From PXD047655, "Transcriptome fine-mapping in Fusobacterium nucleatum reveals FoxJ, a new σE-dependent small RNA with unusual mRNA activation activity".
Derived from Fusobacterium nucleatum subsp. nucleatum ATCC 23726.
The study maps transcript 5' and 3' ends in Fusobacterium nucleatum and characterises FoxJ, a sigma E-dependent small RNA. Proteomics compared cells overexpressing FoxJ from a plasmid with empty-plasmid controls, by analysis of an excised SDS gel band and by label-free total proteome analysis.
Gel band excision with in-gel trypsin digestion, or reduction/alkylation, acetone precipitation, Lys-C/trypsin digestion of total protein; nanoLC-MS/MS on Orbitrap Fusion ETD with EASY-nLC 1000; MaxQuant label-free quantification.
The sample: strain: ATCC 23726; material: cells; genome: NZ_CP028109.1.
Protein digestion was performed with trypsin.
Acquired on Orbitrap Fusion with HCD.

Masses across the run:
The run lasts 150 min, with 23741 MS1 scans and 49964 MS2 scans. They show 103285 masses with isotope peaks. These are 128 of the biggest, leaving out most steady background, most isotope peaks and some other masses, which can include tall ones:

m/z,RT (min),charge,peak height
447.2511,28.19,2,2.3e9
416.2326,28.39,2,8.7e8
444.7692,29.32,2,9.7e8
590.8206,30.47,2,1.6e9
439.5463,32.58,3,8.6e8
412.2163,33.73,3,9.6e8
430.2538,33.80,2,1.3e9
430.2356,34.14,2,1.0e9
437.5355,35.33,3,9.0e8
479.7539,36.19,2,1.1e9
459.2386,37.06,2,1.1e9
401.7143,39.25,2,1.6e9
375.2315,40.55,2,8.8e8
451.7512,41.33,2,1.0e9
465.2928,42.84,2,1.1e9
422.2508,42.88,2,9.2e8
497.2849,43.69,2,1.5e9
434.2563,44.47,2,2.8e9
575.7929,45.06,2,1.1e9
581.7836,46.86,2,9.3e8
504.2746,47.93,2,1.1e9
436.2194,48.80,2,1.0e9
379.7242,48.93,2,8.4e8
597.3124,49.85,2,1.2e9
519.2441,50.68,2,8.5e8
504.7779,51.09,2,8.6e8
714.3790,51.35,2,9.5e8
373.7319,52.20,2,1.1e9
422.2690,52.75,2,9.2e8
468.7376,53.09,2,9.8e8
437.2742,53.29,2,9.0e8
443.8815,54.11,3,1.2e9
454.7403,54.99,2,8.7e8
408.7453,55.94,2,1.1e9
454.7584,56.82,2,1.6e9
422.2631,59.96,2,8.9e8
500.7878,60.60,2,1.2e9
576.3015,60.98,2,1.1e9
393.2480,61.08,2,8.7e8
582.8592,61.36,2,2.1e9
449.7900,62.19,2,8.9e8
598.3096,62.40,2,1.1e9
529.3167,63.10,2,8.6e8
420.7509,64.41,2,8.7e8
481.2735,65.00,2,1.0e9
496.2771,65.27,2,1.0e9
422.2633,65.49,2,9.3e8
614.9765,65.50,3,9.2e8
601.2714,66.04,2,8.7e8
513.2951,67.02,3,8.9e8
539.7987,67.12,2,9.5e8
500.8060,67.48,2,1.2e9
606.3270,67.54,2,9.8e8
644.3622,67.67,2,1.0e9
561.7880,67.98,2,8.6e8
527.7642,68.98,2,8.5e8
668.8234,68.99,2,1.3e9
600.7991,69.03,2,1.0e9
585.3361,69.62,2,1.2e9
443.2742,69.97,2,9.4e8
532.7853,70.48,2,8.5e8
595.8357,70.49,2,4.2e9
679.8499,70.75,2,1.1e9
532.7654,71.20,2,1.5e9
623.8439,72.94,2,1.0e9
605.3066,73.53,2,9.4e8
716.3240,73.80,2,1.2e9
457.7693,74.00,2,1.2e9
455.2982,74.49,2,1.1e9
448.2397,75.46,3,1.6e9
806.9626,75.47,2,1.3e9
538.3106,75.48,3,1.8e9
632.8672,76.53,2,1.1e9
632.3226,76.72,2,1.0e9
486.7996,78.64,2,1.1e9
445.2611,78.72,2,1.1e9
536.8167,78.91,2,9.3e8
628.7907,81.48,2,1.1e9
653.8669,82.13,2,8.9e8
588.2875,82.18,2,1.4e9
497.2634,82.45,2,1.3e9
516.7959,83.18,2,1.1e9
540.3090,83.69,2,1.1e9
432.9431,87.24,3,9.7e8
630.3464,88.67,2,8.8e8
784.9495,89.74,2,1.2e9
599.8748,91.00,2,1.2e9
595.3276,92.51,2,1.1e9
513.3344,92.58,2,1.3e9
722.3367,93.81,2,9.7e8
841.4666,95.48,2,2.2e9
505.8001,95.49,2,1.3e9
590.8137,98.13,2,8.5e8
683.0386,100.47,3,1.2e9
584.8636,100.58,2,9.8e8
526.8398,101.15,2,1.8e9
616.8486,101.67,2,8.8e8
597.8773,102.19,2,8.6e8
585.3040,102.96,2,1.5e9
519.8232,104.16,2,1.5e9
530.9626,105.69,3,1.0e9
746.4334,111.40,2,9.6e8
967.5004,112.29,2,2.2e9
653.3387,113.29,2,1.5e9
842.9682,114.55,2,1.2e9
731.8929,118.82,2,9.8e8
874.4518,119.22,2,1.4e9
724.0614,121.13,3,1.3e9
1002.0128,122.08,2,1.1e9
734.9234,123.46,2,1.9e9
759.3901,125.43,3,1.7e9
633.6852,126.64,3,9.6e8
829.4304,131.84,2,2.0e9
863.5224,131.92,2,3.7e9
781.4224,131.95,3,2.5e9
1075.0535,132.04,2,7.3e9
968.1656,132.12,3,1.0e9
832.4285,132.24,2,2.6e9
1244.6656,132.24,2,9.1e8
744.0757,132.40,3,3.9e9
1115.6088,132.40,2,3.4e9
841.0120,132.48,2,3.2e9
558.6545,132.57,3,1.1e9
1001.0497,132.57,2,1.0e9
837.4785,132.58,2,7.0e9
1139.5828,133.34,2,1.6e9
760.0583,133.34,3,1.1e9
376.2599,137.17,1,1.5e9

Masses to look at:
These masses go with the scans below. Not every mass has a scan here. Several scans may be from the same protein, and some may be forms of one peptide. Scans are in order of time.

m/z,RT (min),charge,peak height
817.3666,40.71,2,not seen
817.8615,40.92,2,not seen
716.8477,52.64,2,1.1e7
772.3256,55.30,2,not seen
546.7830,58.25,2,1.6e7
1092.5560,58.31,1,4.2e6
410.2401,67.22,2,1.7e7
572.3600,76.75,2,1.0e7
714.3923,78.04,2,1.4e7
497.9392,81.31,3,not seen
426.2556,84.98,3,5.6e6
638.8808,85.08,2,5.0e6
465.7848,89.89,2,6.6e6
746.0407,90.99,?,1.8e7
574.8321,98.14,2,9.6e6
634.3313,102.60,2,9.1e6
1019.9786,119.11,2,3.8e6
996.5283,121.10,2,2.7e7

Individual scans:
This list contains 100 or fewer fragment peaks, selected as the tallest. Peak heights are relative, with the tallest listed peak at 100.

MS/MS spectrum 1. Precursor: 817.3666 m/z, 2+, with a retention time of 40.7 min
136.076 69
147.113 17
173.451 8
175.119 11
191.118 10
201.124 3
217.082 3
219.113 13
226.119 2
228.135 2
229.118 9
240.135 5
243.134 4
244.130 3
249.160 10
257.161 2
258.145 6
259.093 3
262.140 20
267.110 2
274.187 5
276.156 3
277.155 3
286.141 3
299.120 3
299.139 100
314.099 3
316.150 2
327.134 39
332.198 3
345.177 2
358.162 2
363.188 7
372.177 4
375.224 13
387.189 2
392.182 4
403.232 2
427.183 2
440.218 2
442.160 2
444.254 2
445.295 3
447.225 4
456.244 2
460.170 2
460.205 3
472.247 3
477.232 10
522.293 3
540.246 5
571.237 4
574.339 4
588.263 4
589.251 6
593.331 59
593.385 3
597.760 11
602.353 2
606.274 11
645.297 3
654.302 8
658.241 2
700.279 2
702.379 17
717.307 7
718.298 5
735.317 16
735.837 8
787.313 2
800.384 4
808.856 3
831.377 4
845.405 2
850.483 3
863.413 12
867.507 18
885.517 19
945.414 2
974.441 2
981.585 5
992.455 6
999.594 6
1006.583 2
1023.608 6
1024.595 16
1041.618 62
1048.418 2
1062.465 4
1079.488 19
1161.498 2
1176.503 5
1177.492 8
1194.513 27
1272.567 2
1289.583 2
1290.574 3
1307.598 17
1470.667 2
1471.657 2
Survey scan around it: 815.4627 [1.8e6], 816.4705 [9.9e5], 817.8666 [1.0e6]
Peptide candidates:
* YYIDSEKEENSEK (0.99)
Source protein: site-specific DNA-methyltransferase (adenine-specific) (HMPREF0397_1331, D5RDP6)
Ions assigned:
136.08	immonium Y
147.11	y1
201.12	int. ID-CO
217.08	int. SE
229.12	int. ID
249.16	int. YI-CO
258.15	y2-H2O
259.09	int. EE
276.16	y2
277.16	int. YI
299.14	a2
316.15	int. IDS
327.13	b2
345.18	y3-H2O
363.19	y3
387.19	int. EKE
392.18	int. YID
440.22	b3
460.17	int. EENS
460.21	y4-NH3
477.23	y4
540.25	y9 2+
588.26	y5-H2O
589.25	y5-NH3
597.76	y10 2+
606.27	y5
645.30	y11-H2O 2+
654.30	y11 2+
717.31	y6-H2O
735.32	y6
735.84	y12 2+
808.86	prec-NH3 2+
845.41	y7-H2O
863.41	y7
974.44	y8-H2O
992.46	y8
1062.47	y9-NH3
1079.49	y9
1176.50	y10-H2O
1177.49	y10-NH3
1194.51	y10
1289.58	y11-H2O
1290.57	y11-NH3
1307.60	y11
1470.67	y12
1471.66	y12 13C

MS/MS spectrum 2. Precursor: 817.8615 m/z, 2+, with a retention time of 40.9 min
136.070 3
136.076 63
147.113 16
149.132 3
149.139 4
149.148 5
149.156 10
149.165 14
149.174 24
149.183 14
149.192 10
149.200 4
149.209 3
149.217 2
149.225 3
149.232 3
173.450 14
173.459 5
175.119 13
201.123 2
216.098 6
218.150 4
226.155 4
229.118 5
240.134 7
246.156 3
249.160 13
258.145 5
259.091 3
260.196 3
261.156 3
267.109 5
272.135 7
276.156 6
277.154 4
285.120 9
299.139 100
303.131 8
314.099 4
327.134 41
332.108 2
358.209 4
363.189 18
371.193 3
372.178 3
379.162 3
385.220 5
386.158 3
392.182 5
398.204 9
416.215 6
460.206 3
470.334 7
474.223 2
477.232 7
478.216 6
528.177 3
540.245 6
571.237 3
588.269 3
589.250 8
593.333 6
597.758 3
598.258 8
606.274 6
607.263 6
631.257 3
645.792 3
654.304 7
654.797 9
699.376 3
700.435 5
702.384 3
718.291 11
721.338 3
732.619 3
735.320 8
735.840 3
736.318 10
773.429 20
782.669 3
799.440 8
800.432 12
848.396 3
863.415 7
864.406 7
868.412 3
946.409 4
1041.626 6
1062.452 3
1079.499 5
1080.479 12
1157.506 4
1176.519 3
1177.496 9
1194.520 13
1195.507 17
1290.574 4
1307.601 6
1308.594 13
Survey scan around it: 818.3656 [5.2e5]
Peptide candidates:
* YYIDSEKEENSEK picked at isotope +1 (0.90)
Source protein: site-specific DNA-methyltransferase (adenine-specific) (HMPREF0397_1331, D5RDP6)
Ions assigned:
136.08	immonium Y
147.11	y1
201.12	int. ID-CO
229.12	int. ID
249.16	int. YI-CO
258.15	y2-H2O
259.09	int. EE
276.16	y2
277.15	int. YI
299.14	a2
314.10	int. DSE-H2O
327.13	b2
332.11	int. DSE
363.19	y3
392.18	int. YID
460.21	y4-NH3
474.22	int. SEKE
477.23	y4
540.25	y9 2+
588.27	y5-H2O
589.25	y5-NH3
597.76	y10 2+
598.26	y10 2+ 13C
606.27	y5
645.79	y11-NH3 2+
654.30	y11 2+
718.29	y6-NH3
735.32	y6
735.84	y12 2+
736.32	y6 13C
863.42	y7
1062.45	y9-NH3
1079.50	y9
1157.51	b9
1176.52	y10-H2O
1177.50	y10-NH3
1194.52	y10
1290.57	y11-NH3
1307.60	y11
1308.59	y11 13C

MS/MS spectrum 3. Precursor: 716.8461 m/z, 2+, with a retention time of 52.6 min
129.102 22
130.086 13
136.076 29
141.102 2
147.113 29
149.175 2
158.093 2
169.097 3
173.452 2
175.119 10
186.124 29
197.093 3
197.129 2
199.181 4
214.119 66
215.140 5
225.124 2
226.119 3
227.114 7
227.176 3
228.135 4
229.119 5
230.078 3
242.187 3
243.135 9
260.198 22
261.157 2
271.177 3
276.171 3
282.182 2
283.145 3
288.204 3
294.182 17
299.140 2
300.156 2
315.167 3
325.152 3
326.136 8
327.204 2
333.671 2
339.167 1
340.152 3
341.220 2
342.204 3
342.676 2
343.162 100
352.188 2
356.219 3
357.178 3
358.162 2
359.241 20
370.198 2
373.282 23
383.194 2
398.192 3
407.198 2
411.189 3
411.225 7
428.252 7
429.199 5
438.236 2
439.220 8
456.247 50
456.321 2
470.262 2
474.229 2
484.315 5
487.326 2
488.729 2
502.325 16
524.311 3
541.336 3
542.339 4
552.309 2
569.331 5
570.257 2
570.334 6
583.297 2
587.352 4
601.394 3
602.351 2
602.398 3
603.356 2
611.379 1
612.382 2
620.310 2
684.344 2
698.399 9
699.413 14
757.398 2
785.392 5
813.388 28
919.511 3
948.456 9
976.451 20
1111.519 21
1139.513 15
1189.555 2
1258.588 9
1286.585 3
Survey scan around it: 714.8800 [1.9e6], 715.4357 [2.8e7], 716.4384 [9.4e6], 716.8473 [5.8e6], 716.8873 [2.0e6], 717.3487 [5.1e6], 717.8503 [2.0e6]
Peptide candidates:
* SRPQNTEYYFK (0.99)
Source protein: site-specific DNA-methyltransferase (adenine-specific) (HMPREF0397_1331, D5RDP6)
Ions assigned:
129.10	y1-H2O
130.09	y1-NH3
136.08	immonium Y
147.11	y1
227.11	b2-NH3
276.17	y2-H2O
283.15	b5-H2O 2+
294.18	y2
333.67	b6-H2O 2+
342.68	b6 2+
398.19	b7-H2O 2+
407.20	b7 2+
488.73	b8 2+
570.26	b9 2+
583.30	b5
620.31	y4
684.34	b6
785.39	a7
813.39	b7
948.46	a8
976.45	b8
1111.52	a9
1139.51	b9
1189.56	y9
1258.59	a10
1286.59	b10

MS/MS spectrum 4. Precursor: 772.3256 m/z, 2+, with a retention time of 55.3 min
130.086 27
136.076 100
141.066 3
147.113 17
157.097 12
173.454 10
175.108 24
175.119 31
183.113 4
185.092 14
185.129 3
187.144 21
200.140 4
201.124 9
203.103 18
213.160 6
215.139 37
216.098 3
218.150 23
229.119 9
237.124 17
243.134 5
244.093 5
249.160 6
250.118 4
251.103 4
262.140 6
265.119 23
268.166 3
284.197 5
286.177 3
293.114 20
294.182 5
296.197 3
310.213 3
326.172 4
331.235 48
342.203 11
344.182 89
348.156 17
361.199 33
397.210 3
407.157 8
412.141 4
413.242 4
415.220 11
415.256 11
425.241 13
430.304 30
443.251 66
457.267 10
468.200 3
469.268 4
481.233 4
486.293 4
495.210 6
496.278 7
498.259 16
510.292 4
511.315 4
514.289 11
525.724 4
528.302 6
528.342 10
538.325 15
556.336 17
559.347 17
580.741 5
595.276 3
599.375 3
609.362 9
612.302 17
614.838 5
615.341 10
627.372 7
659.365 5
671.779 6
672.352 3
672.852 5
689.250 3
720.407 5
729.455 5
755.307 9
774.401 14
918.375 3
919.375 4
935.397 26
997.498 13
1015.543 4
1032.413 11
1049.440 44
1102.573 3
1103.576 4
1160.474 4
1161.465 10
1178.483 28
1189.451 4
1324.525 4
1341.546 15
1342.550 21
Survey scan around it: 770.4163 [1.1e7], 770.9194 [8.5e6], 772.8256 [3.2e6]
Peptide candidates:
* TTYENYC[Carbamidomethyl]NHWR (0.99)
Source protein: site-specific DNA-methyltransferase (adenine-specific) (HMPREF0397_1331, D5RDP6)
Ions assigned:
136.08	immonium Y
175.11	a2
175.12	y1
185.09	b2-H2O
203.10	b2
348.16	b3-H2O
361.20	y2
407.16	int. YEN
412.14	int. C[Carbamidomethyl]NH
468.20	y6 2+
481.23	y3-NH3
495.21	b4
498.26	y3
580.74	y8-H2O 2+
595.28	y4-NH3
612.30	y4
755.31	y5-NH3
918.38	y6-NH3
919.38	y6-NH3 13C
935.40	y6
1032.41	y7-NH3
1049.44	y7
1160.47	y8-H2O
1161.47	y8-NH3
1178.48	y8
1324.53	y9-NH3
1341.55	y9
1342.55	y9 13C

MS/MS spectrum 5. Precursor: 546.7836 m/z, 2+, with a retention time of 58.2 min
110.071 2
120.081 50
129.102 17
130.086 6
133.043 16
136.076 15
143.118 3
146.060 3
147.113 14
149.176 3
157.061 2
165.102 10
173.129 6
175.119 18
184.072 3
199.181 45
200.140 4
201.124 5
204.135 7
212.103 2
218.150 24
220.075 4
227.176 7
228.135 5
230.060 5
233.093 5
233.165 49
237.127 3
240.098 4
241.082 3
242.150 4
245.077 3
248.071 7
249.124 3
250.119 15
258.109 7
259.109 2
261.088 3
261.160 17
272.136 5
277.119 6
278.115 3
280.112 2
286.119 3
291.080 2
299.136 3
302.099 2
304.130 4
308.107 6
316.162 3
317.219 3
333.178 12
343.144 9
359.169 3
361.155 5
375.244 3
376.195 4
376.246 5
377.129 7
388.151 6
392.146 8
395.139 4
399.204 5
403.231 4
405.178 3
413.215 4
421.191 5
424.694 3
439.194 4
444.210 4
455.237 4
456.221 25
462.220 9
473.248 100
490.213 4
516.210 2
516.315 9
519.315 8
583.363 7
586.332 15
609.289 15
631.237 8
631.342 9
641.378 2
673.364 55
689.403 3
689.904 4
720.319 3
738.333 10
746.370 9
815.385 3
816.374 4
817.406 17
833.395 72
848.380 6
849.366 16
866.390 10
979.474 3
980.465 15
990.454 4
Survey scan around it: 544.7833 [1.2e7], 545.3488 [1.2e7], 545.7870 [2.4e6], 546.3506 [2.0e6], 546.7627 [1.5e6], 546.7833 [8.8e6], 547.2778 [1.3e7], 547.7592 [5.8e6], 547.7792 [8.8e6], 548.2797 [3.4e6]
Peptide candidates:
* IIQEFEDAK (0.99)
Source protein: site-specific DNA-methyltransferase (adenine-specific) (HMPREF0397_1331, D5RDP6)
Ions assigned:
120.08	immonium F
129.10	y1-H2O
130.09	y1-NH3
147.11	y1
199.18	a2
200.14	y2-H2O
201.12	y2-NH3
218.15	y2
227.18	b2
333.18	y3
361.16	y6-NH3 2+
392.15	int. FED
405.18	int. QEF
424.69	y7-H2O 2+
444.21	y4-H2O
462.22	y4
609.29	y5
631.34	b5
720.32	y6-H2O
738.33	y6
848.38	y7-H2O
849.37	y7-NH3
866.39	y7
979.47	y8
Likely also present: IFC[Carbamidomethyl]SIPSNR (2+, m/z 547.28): y1 175.12, b2 261.16, y3 376.20, b3 421.19, y4 473.25, y5 586.33, y6 673.36, y7 833.40, y8 980.47

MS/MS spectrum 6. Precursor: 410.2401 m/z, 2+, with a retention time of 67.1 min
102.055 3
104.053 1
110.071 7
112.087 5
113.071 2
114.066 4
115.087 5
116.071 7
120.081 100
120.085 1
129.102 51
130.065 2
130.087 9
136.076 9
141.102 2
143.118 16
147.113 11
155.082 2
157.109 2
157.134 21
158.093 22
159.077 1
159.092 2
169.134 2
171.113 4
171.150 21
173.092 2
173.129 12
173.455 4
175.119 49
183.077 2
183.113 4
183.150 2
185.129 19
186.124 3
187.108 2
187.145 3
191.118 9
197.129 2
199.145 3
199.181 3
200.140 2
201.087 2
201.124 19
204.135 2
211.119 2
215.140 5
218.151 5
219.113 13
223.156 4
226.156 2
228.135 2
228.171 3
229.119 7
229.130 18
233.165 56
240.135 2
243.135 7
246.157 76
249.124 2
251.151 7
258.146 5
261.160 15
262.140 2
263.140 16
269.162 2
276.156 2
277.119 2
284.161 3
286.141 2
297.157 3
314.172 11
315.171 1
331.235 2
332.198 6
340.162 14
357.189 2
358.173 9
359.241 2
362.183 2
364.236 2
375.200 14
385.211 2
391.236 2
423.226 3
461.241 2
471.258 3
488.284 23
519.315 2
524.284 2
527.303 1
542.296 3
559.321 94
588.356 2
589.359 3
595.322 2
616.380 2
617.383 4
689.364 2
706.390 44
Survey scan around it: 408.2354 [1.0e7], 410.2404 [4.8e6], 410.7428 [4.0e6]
Peptide candidates:
* IFAIEAR (0.95)
Source protein: site-specific DNA-methyltransferase (adenine-specific) (HMPREF0397_1331, D5RDP6)
Ions assigned:
102.06	immonium E
112.09	immonium R-NH3
120.08	immonium F
157.11	y1-H2O
157.13	int. AI-CO
158.09	y1-NH3
173.09	int. EA-CO
175.12	y1
183.08	int. EA-H2O
185.13	int. AI
191.12	int. FA-CO
201.09	int. EA
215.14	int. IE-CO
219.11	int. FA
229.13	y2-NH3
233.17	a2
243.14	int. IE
246.16	y2
261.16	b2
314.17	int. AIE
332.20	b3
357.19	y3-H2O
358.17	y3-NH3
375.20	y3
385.21	int. AIEA
461.24	int. FAIE
471.26	y4-NH3
488.28	y4
542.30	y5-NH3
559.32	y5
689.36	y6-NH3
706.39	y6

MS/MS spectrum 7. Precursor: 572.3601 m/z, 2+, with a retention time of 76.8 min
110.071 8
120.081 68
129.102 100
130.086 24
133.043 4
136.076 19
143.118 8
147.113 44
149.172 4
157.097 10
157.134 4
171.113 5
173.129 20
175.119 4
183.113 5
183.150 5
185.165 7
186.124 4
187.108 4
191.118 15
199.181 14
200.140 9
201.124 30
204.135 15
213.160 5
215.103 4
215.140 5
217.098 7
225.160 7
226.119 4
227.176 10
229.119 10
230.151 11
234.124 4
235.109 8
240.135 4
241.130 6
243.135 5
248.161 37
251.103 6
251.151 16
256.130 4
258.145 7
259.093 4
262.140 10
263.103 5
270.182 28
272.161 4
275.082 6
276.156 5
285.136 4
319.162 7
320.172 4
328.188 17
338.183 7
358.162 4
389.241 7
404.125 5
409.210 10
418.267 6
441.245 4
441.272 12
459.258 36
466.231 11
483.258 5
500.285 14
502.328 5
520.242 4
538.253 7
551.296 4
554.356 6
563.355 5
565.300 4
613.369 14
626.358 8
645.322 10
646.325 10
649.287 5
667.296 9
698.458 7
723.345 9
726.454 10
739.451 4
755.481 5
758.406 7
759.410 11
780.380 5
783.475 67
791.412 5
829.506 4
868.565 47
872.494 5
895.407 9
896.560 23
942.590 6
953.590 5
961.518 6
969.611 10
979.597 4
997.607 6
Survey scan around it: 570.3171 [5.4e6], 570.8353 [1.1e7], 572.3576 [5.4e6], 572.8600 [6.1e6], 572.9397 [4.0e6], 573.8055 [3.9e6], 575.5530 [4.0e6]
Peptide candidates:
* TRLEILGITK (0.99)
Source protein: site-specific DNA-methyltransferase (adenine-specific) (HMPREF0397_1331, D5RDP6)
Ions assigned:
129.10	y1-H2O
130.09	y1-NH3
147.11	y1
230.15	y2-H2O
241.13	b2-NH3
248.16	y2
272.16	int. GIT
418.27	y4
483.26	b4-NH3
500.29	b4
563.36	prec-H2O 2+
613.37	b5
698.46	a6
726.45	b6
755.48	a7
783.48	b7
868.57	a8
896.56	b8
969.61	a9
979.60	b9-H2O
997.61	b9
Likely also present: GVLLLGEPGTGK (2+, m/z 570.83): b2 157.10, y2 204.14, b3 270.18, y5 459.26, y7 645.32, y8 758.41

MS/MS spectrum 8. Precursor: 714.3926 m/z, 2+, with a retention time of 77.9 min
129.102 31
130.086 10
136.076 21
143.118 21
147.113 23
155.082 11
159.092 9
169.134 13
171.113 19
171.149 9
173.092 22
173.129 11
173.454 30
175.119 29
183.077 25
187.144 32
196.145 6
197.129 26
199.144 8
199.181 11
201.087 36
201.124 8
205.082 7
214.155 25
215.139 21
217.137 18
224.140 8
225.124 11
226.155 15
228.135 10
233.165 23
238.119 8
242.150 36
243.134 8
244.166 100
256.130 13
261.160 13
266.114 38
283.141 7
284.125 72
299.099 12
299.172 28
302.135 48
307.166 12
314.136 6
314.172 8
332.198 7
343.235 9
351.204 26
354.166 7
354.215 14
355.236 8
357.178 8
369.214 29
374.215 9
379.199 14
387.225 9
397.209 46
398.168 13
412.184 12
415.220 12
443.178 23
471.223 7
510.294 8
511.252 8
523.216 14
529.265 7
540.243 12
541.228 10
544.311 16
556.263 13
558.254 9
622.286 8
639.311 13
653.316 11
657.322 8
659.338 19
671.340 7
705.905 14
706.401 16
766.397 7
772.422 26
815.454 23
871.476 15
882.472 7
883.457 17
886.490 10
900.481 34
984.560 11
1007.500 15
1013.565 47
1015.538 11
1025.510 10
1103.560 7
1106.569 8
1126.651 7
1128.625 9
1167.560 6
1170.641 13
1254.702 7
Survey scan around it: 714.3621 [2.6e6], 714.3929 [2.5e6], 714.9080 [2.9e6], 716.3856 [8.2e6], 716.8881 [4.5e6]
Peptide candidates:
* EATIIQIDNSVPK (0.99)
Source protein: site-specific DNA-methyltransferase (adenine-specific) (HMPREF0397_1331, D5RDP6)
Ions assigned:
129.10	y1-H2O
130.09	y1-NH3
147.11	y1
173.09	a2
183.08	b2-H2O
201.09	b2
226.16	y2-H2O
244.17	y2
284.13	b3-H2O
302.14	b3
343.24	y3
355.24	int. IIQ
357.18	int. QID
387.23	a4
397.21	b4-H2O
415.22	b4
471.22	int. QIDN
510.29	b5-H2O
544.31	y5
659.34	y6
772.42	y7
882.47	y8-H2O
883.46	y8-NH3
900.48	y8
1013.57	y9
1126.65	y10

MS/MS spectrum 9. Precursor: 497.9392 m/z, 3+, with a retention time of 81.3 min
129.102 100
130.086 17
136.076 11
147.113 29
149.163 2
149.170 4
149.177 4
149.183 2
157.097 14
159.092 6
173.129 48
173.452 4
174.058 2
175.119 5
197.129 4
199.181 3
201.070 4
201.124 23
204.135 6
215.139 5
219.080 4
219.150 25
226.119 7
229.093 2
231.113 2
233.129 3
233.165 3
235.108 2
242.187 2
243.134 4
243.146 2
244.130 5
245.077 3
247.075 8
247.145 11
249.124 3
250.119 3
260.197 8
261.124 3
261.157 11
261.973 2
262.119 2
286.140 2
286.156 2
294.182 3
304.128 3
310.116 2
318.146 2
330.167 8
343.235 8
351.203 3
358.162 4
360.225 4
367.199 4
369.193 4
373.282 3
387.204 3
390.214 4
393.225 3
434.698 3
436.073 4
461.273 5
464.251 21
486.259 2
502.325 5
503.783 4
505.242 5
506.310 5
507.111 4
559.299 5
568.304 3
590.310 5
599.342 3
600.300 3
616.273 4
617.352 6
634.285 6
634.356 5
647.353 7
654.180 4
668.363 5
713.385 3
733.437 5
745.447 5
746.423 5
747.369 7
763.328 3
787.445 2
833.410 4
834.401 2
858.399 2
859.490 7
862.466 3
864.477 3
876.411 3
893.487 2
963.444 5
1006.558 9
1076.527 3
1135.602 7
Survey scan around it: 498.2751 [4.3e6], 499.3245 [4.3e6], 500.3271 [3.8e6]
Peptide candidates:
* GVSLEFNKDELIK (0.99)
Source protein: site-specific DNA-methyltransferase (adenine-specific) (HMPREF0397_1331, D5RDP6)
Ions assigned:
129.10	a2
130.09	y1-NH3
147.11	y1
157.10	b2
226.12	b3-H2O
242.19	y2-H2O
244.13	b3
260.20	y2
330.17	int. SLE
358.16	int. DEL
373.28	y3
390.21	int. FNK
486.26	b5
502.33	y4
503.78	y8 2+
505.24	int. FNKD
559.30	y9-H2O 2+
568.30	y9 2+
599.34	y5-H2O
617.35	y5
668.36	y11 2+
745.45	y6
747.37	b7
859.49	y7
1006.56	y8
1135.60	y9

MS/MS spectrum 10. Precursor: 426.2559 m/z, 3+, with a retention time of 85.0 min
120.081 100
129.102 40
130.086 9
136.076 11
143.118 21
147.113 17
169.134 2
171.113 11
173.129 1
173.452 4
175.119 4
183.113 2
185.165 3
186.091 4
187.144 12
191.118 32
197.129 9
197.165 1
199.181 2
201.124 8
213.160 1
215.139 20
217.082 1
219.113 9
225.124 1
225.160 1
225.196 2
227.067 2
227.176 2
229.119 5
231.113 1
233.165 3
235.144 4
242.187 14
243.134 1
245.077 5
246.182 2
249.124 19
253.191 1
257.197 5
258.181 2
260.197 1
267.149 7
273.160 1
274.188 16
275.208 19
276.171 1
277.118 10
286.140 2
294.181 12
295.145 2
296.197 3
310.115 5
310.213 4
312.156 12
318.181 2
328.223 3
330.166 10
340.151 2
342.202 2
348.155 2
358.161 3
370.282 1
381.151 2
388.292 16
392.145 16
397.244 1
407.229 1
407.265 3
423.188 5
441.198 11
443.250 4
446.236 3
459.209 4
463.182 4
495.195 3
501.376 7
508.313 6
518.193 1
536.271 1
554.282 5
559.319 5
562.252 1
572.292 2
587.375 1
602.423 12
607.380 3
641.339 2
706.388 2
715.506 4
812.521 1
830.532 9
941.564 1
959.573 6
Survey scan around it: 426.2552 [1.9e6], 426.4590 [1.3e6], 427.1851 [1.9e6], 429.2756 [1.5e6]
Peptide candidates:
* VAFEDITILKK (0.99)
Source protein: site-specific DNA-methyltransferase (adenine-specific) (HMPREF0397_1331, D5RDP6)
Ions assigned:
120.08	immonium F
129.10	y1-H2O
130.09	y1-NH3
143.12	a2
147.11	y1
171.11	b2
257.20	y2-H2O
258.18	y2-NH3
275.21	y2
310.21	int. ITI-H2O
312.16	int. DIT-H2O
318.18	b3
328.22	int. ITI
330.17	int. DIT
340.15	int. EDI-H2O
348.16	int. AFE
358.16	int. EDI
370.28	y3-H2O
388.29	y3
392.15	int. FED
443.25	int. DITI
459.21	int. EDIT
463.18	int. AFED
501.38	y4
562.25	b5
602.42	y5
715.51	y6
812.52	y7-H2O
830.53	y7
941.56	y8-H2O
959.57	y8

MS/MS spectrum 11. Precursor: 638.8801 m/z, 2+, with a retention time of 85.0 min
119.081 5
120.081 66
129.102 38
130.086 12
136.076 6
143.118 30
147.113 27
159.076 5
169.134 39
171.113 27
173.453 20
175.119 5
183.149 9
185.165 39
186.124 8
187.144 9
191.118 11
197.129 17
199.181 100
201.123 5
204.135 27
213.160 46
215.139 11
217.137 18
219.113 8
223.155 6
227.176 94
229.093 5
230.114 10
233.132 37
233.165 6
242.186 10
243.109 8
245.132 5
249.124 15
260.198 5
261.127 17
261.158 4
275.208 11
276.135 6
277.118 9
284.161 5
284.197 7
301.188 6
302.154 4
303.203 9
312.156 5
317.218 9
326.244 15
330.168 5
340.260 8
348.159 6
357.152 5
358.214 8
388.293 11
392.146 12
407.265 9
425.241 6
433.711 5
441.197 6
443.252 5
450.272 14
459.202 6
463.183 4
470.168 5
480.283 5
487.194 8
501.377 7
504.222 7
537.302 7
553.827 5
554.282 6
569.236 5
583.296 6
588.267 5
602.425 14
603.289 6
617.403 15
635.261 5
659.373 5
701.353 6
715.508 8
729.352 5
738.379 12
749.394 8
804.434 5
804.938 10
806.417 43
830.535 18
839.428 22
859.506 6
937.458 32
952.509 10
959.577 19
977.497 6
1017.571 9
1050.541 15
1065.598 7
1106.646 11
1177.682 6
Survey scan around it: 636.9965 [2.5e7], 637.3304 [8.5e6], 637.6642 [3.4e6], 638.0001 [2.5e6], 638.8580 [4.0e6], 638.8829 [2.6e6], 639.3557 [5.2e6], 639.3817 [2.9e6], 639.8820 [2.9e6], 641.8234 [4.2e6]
Same neutral mass as scan 10, at another charge and at about the same time. The peaks in common include that scan's y1, y2, y3, y4, y5, y6, y7 and y8.
Peptide candidates:
* VAFEDITILKK (0.99)
Source protein: site-specific DNA-methyltransferase (adenine-specific) (HMPREF0397_1331, D5RDP6)
Ions assigned:
120.08	immonium F
129.10	y1-H2O
130.09	y1-NH3
143.12	a2
147.11	y1
171.11	b2
275.21	y2
312.16	int. DIT-H2O
330.17	int. DIT
348.16	int. AFE
388.29	y3
392.15	int. FED
443.25	int. DITI
463.18	int. AFED
501.38	y4
553.83	y9 2+
602.43	y5
715.51	y6
830.54	y7
959.58	y8
1106.65	y9
1177.68	y10
Likely also present: ILIMGGNQFVGK (2+, m/z 638.86): y2 204.14, b2 227.18, y3 303.20, b3 340.26, y4 450.27, y7 749.39, y8 806.42, y9 937.46, y10 1050.54

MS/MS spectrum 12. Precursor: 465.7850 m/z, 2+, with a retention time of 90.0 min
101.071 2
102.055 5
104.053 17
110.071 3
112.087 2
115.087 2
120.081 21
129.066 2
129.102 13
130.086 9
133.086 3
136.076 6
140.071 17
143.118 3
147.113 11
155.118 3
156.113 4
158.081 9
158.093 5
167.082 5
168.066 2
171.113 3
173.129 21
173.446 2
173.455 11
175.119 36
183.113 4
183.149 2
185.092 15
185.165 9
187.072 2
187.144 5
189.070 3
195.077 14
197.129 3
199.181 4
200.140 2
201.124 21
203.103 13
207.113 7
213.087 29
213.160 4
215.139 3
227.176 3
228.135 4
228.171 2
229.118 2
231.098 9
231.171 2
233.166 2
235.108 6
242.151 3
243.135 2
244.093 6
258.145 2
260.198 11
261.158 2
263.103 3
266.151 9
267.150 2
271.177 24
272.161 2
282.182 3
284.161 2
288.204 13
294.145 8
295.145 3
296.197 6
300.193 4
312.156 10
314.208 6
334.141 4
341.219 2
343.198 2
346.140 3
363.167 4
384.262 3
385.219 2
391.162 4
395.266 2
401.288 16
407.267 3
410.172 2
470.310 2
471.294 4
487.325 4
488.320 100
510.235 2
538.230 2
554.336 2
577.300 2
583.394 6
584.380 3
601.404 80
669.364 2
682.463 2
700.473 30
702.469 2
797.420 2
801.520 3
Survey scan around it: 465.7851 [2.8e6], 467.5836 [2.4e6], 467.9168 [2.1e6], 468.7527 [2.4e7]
Peptide candidates:
* ETVLSILR (0.99)
Source protein: site-specific DNA-methyltransferase (adenine-specific) (HMPREF0397_1331, D5RDP6)
Ions assigned:
102.06	a1
112.09	immonium R-NH3
158.09	y1-NH3
173.13	int. TV-CO
175.12	y1
183.11	int. TV-H2O
185.17	int. VL-CO
199.18	int. IL-CO
201.12	int. TV
203.10	a2
213.09	b2-H2O
213.16	int. VL
227.18	int. IL
231.10	b2
271.18	y2-NH3
282.18	int. VLS-H2O
288.20	y2
296.20	int. TVL-H2O
300.19	int. VLS
312.16	b3-H2O
314.21	int. TVL
384.26	y3-NH3
401.29	y3
470.31	y4-H2O
471.29	y4-NH3
488.32	y4
583.39	y5-H2O
584.38	y5-NH3
601.40	y5
682.46	y6-H2O
700.47	y6
801.52	y7

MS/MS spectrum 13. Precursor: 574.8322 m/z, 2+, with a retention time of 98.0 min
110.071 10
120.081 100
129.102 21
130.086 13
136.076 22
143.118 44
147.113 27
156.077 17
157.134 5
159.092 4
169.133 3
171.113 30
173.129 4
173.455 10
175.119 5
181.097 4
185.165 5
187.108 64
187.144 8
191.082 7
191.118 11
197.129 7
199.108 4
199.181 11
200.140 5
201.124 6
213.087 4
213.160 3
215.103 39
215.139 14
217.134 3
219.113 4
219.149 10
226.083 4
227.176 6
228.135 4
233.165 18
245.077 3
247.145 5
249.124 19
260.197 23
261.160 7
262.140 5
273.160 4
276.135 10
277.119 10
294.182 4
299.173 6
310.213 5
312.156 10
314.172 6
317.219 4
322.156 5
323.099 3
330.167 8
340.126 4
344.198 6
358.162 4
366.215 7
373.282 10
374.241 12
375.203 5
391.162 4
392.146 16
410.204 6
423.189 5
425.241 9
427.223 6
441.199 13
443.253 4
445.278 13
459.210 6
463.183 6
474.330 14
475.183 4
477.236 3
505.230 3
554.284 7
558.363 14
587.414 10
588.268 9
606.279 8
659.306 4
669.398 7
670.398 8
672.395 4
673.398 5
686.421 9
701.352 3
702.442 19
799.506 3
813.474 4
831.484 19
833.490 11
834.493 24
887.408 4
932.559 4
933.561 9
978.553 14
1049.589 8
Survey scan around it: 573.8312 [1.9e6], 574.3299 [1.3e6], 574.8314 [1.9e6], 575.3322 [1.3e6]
Relative to scan 11, the neutral mass is about 128.10 Da lighter. Shared peaks include scan 11's b2 and y1. Shifted by that mass: that scan's y3 to 260.20 (y2 here), y4 to 373.28 (y3 here), y5 to 474.33 (y4 here), y6 to 587.41 (y5 here), y7 to 702.44 (y6 here).
Peptide candidates:
* VAFEDITILK (0.99)
Source protein: site-specific DNA-methyltransferase (adenine-specific) (HMPREF0397_1331, D5RDP6)
Ions assigned:
120.08	immonium F
129.10	y1-H2O
130.09	y1-NH3
143.12	a2
147.11	y1
171.11	b2
260.20	y2
312.16	int. DIT-H2O
330.17	int. DIT
358.16	int. EDI
373.28	y3
392.15	int. FED
443.25	int. DITI
459.21	int. EDIT
463.18	int. AFED
474.33	y4
505.23	int. FEDI
587.41	y5
702.44	y6
813.47	y7-H2O
831.48	y7
978.55	y8
1049.59	y9
Likely also present: DVVFQLAGGIK (2+, m/z 573.83): b2 215.10, b3 314.17, y3 317.22, y4 374.24, y5 445.28, y6 558.36, y7 686.42, y8 833.49, y9 932.56

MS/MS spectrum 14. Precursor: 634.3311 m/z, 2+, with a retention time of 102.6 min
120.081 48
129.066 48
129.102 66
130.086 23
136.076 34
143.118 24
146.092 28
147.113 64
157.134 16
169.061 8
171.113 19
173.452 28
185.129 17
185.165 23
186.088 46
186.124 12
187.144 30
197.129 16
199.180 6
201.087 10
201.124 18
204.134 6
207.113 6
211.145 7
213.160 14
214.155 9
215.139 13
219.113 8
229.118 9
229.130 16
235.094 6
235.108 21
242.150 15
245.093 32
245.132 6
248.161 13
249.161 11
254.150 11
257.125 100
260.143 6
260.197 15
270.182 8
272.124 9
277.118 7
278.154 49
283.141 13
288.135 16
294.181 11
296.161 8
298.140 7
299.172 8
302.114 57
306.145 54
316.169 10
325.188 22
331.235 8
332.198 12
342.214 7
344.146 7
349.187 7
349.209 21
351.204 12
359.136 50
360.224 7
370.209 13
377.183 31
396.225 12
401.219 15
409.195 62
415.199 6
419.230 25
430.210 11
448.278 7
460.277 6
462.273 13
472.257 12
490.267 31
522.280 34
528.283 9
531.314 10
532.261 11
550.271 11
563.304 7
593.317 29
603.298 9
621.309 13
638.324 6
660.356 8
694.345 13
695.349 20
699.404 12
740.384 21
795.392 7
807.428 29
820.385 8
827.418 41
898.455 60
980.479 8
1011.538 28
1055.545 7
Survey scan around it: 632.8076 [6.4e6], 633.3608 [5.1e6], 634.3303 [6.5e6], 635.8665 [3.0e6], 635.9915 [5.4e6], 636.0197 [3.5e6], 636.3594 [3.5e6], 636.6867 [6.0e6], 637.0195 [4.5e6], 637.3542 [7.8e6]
Peptide candidates:
* AGQLASFALMMK (0.99)
Source protein: site-specific DNA-methyltransferase (adenine-specific) (HMPREF0397_1331, D5RDP6)
Ions assigned:
120.08	immonium F
129.07	b2
129.10	y1-H2O
130.09	y1-NH3
147.11	y1
229.13	a3
257.13	b3
260.14	y2-H2O
278.15	y2
288.14	int. ASF-H2O
299.17	int. GQL
306.15	int. ASF
316.17	int. ALM
332.20	int. FAL
342.21	a4
370.21	b4
377.18	int. ASFA
409.20	y3
419.23	int. LASF
522.28	y4
528.28	b6
593.32	y5
740.38	y6
827.42	y7
898.46	y8
1011.54	y9
Likely also present: VAADGKYDYIFEAEALK (3+, m/z 634.99): b2 171.11, b3 242.15, y2 260.20, y3 331.24, y4 460.28, y5 531.31, y6 660.36, y7 807.43, b8 820.39

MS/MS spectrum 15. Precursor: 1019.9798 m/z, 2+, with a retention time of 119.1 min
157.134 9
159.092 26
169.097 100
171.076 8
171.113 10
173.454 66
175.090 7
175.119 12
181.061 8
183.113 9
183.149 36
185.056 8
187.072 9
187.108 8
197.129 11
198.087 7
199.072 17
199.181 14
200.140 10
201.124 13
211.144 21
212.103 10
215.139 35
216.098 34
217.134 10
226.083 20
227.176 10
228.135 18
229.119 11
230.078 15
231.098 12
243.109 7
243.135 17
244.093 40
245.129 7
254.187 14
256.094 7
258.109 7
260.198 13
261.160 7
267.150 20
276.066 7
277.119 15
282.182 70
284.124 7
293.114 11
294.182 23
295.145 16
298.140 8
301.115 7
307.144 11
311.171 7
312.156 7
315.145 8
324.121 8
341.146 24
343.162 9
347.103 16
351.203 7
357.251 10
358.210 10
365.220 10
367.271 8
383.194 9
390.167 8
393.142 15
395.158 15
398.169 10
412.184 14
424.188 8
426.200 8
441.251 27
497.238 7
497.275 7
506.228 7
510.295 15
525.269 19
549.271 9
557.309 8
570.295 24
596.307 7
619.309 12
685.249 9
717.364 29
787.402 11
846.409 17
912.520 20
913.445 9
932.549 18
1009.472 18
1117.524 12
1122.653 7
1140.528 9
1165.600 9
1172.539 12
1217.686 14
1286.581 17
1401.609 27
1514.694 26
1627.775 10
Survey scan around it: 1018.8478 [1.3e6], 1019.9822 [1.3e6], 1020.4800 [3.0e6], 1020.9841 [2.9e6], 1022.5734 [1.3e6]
Peptide candidates:
* NEPAIIDNYYEFEFFK (0.99)
Source protein: site-specific DNA-methyltransferase (adenine-specific) (HMPREF0397_1331, D5RDP6)
Ions assigned:
216.10	a2
226.08	b2-H2O
244.09	b2
282.18	int. PAI
294.18	y2
298.14	int. EPA
324.12	b3-NH3
341.15	b3
343.16	int. IDN
393.14	int. DNY
395.16	b4-NH3
412.18	b4
424.19	int. FEF
441.25	y3
497.28	a5
506.23	int. IDNY
510.30	int. PAIID
525.27	b5
570.30	y4
717.36	y5
846.41	y6
1009.47	y7
1172.54	y8
1286.58	y9
1401.61	y10
1514.69	y11
1627.78	y12

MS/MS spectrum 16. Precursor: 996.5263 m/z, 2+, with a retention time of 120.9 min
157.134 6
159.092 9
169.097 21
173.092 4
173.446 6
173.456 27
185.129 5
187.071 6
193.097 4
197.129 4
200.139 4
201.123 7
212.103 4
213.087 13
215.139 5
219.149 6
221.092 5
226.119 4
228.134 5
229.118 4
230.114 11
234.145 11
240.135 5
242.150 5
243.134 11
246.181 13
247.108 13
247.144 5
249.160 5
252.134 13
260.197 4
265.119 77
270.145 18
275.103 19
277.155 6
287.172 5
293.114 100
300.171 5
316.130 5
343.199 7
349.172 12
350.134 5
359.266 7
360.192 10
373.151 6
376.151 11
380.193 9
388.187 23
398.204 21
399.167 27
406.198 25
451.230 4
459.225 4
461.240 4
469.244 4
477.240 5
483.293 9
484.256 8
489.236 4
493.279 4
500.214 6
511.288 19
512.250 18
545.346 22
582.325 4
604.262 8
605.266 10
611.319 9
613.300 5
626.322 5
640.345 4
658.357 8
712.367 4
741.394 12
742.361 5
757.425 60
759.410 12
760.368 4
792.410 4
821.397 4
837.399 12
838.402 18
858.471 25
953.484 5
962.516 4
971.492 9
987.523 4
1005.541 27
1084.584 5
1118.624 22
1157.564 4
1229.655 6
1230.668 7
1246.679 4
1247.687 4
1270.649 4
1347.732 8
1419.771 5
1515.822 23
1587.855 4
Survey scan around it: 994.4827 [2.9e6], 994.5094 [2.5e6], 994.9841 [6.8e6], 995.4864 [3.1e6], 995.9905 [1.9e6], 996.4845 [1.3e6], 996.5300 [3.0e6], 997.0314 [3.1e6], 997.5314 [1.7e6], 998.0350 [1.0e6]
Peptide candidates:
* EYIAPATQLFTPDWIVK (0.99)
Source protein: site-specific DNA-methyltransferase (adenine-specific) (HMPREF0397_1331, D5RDP6)
Ions assigned:
157.13	int. IA-CO
159.09	immonium W
169.10	int. AP
173.09	int. AT
185.13	int. IA
212.10	int. TQ-H2O
213.09	int. PD
230.11	int. TQ
240.14	int. APA
242.15	int. QL
246.18	y2
249.16	int. YI-CO
252.13	int. PAT-H2O
265.12	a2
270.15	int. PAT
275.10	b2-H2O
277.16	int. YI
293.11	b2
300.17	int. WI
343.20	int. TQL
359.27	y3
388.19	b3-H2O
398.20	int. PATQ
399.17	int. PDW
406.20	b3
459.23	b4-H2O
477.24	b4
500.21	int. TPDW
511.29	int. PATQL
512.25	int. PDWI
545.35	y4
611.32	int. PDWIV
658.36	int. PATQLF
757.43	y6
858.47	y7
987.52	b9
1005.54	y8
1118.62	y9
1229.66	y10-NH3
1230.67	y10-NH3 13C
1246.68	y10
1247.69	y10 13C
1347.73	y11
1515.82	y13

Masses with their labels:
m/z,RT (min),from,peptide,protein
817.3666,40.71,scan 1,YYIDSEKEENSEK,site-specific DNA-methyltransferase (adenine-specific) (D5RDP6)
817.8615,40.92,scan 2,YYIDSEKEENSEK picked at isotope +1,site-specific DNA-methyltransferase (adenine-specific) (D5RDP6)
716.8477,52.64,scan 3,SRPQNTEYYFK,site-specific DNA-methyltransferase (adenine-specific) (D5RDP6)
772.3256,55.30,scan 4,TTYENYC[Carbamidomethyl]NHWR,site-specific DNA-methyltransferase (adenine-specific) (D5RDP6)
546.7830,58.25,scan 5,IIQEFEDAK,site-specific DNA-methyltransferase (adenine-specific) (D5RDP6)
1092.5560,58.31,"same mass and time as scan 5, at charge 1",IIQEFEDAK,site-specific DNA-methyltransferase (adenine-specific) (D5RDP6)
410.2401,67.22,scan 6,IFAIEAR,site-specific DNA-methyltransferase (adenine-specific) (D5RDP6)
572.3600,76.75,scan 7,TRLEILGITK,site-specific DNA-methyltransferase (adenine-specific) (D5RDP6)
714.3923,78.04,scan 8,EATIIQIDNSVPK,site-specific DNA-methyltransferase (adenine-specific) (D5RDP6)
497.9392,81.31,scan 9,GVSLEFNKDELIK,site-specific DNA-methyltransferase (adenine-specific) (D5RDP6)
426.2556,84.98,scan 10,VAFEDITILKK,site-specific DNA-methyltransferase (adenine-specific) (D5RDP6)
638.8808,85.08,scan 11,VAFEDITILKK,site-specific DNA-methyltransferase (adenine-specific) (D5RDP6)
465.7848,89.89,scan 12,ETVLSILR,site-specific DNA-methyltransferase (adenine-specific) (D5RDP6)
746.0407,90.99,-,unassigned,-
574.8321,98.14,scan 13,VAFEDITILK,site-specific DNA-methyltransferase (adenine-specific) (D5RDP6)
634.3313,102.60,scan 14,AGQLASFALMMK,site-specific DNA-methyltransferase (adenine-specific) (D5RDP6)
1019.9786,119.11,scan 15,NEPAIIDNYYEFEFFK,site-specific DNA-methyltransferase (adenine-specific) (D5RDP6)
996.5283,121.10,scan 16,EYIAPATQLFTPDWIVK,site-specific DNA-methyltransferase (adenine-specific) (D5RDP6)

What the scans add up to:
- Scans 1, 2, 3, 4, 5, 6, 7, 8, 9, 10, 11, 12, 13, 14, 15 and 16: 14 peptides of site-specific DNA-methyltransferase (adenine-specific) (HMPREF0397_1331, D5RDP6). These scans cover residues 8-14, 23-32, 108-123, 234-250, 277-289, 328-335, 347-358, 408-416, 746-756, 874-884, 915-938 and 952-964 of its 1215 residues.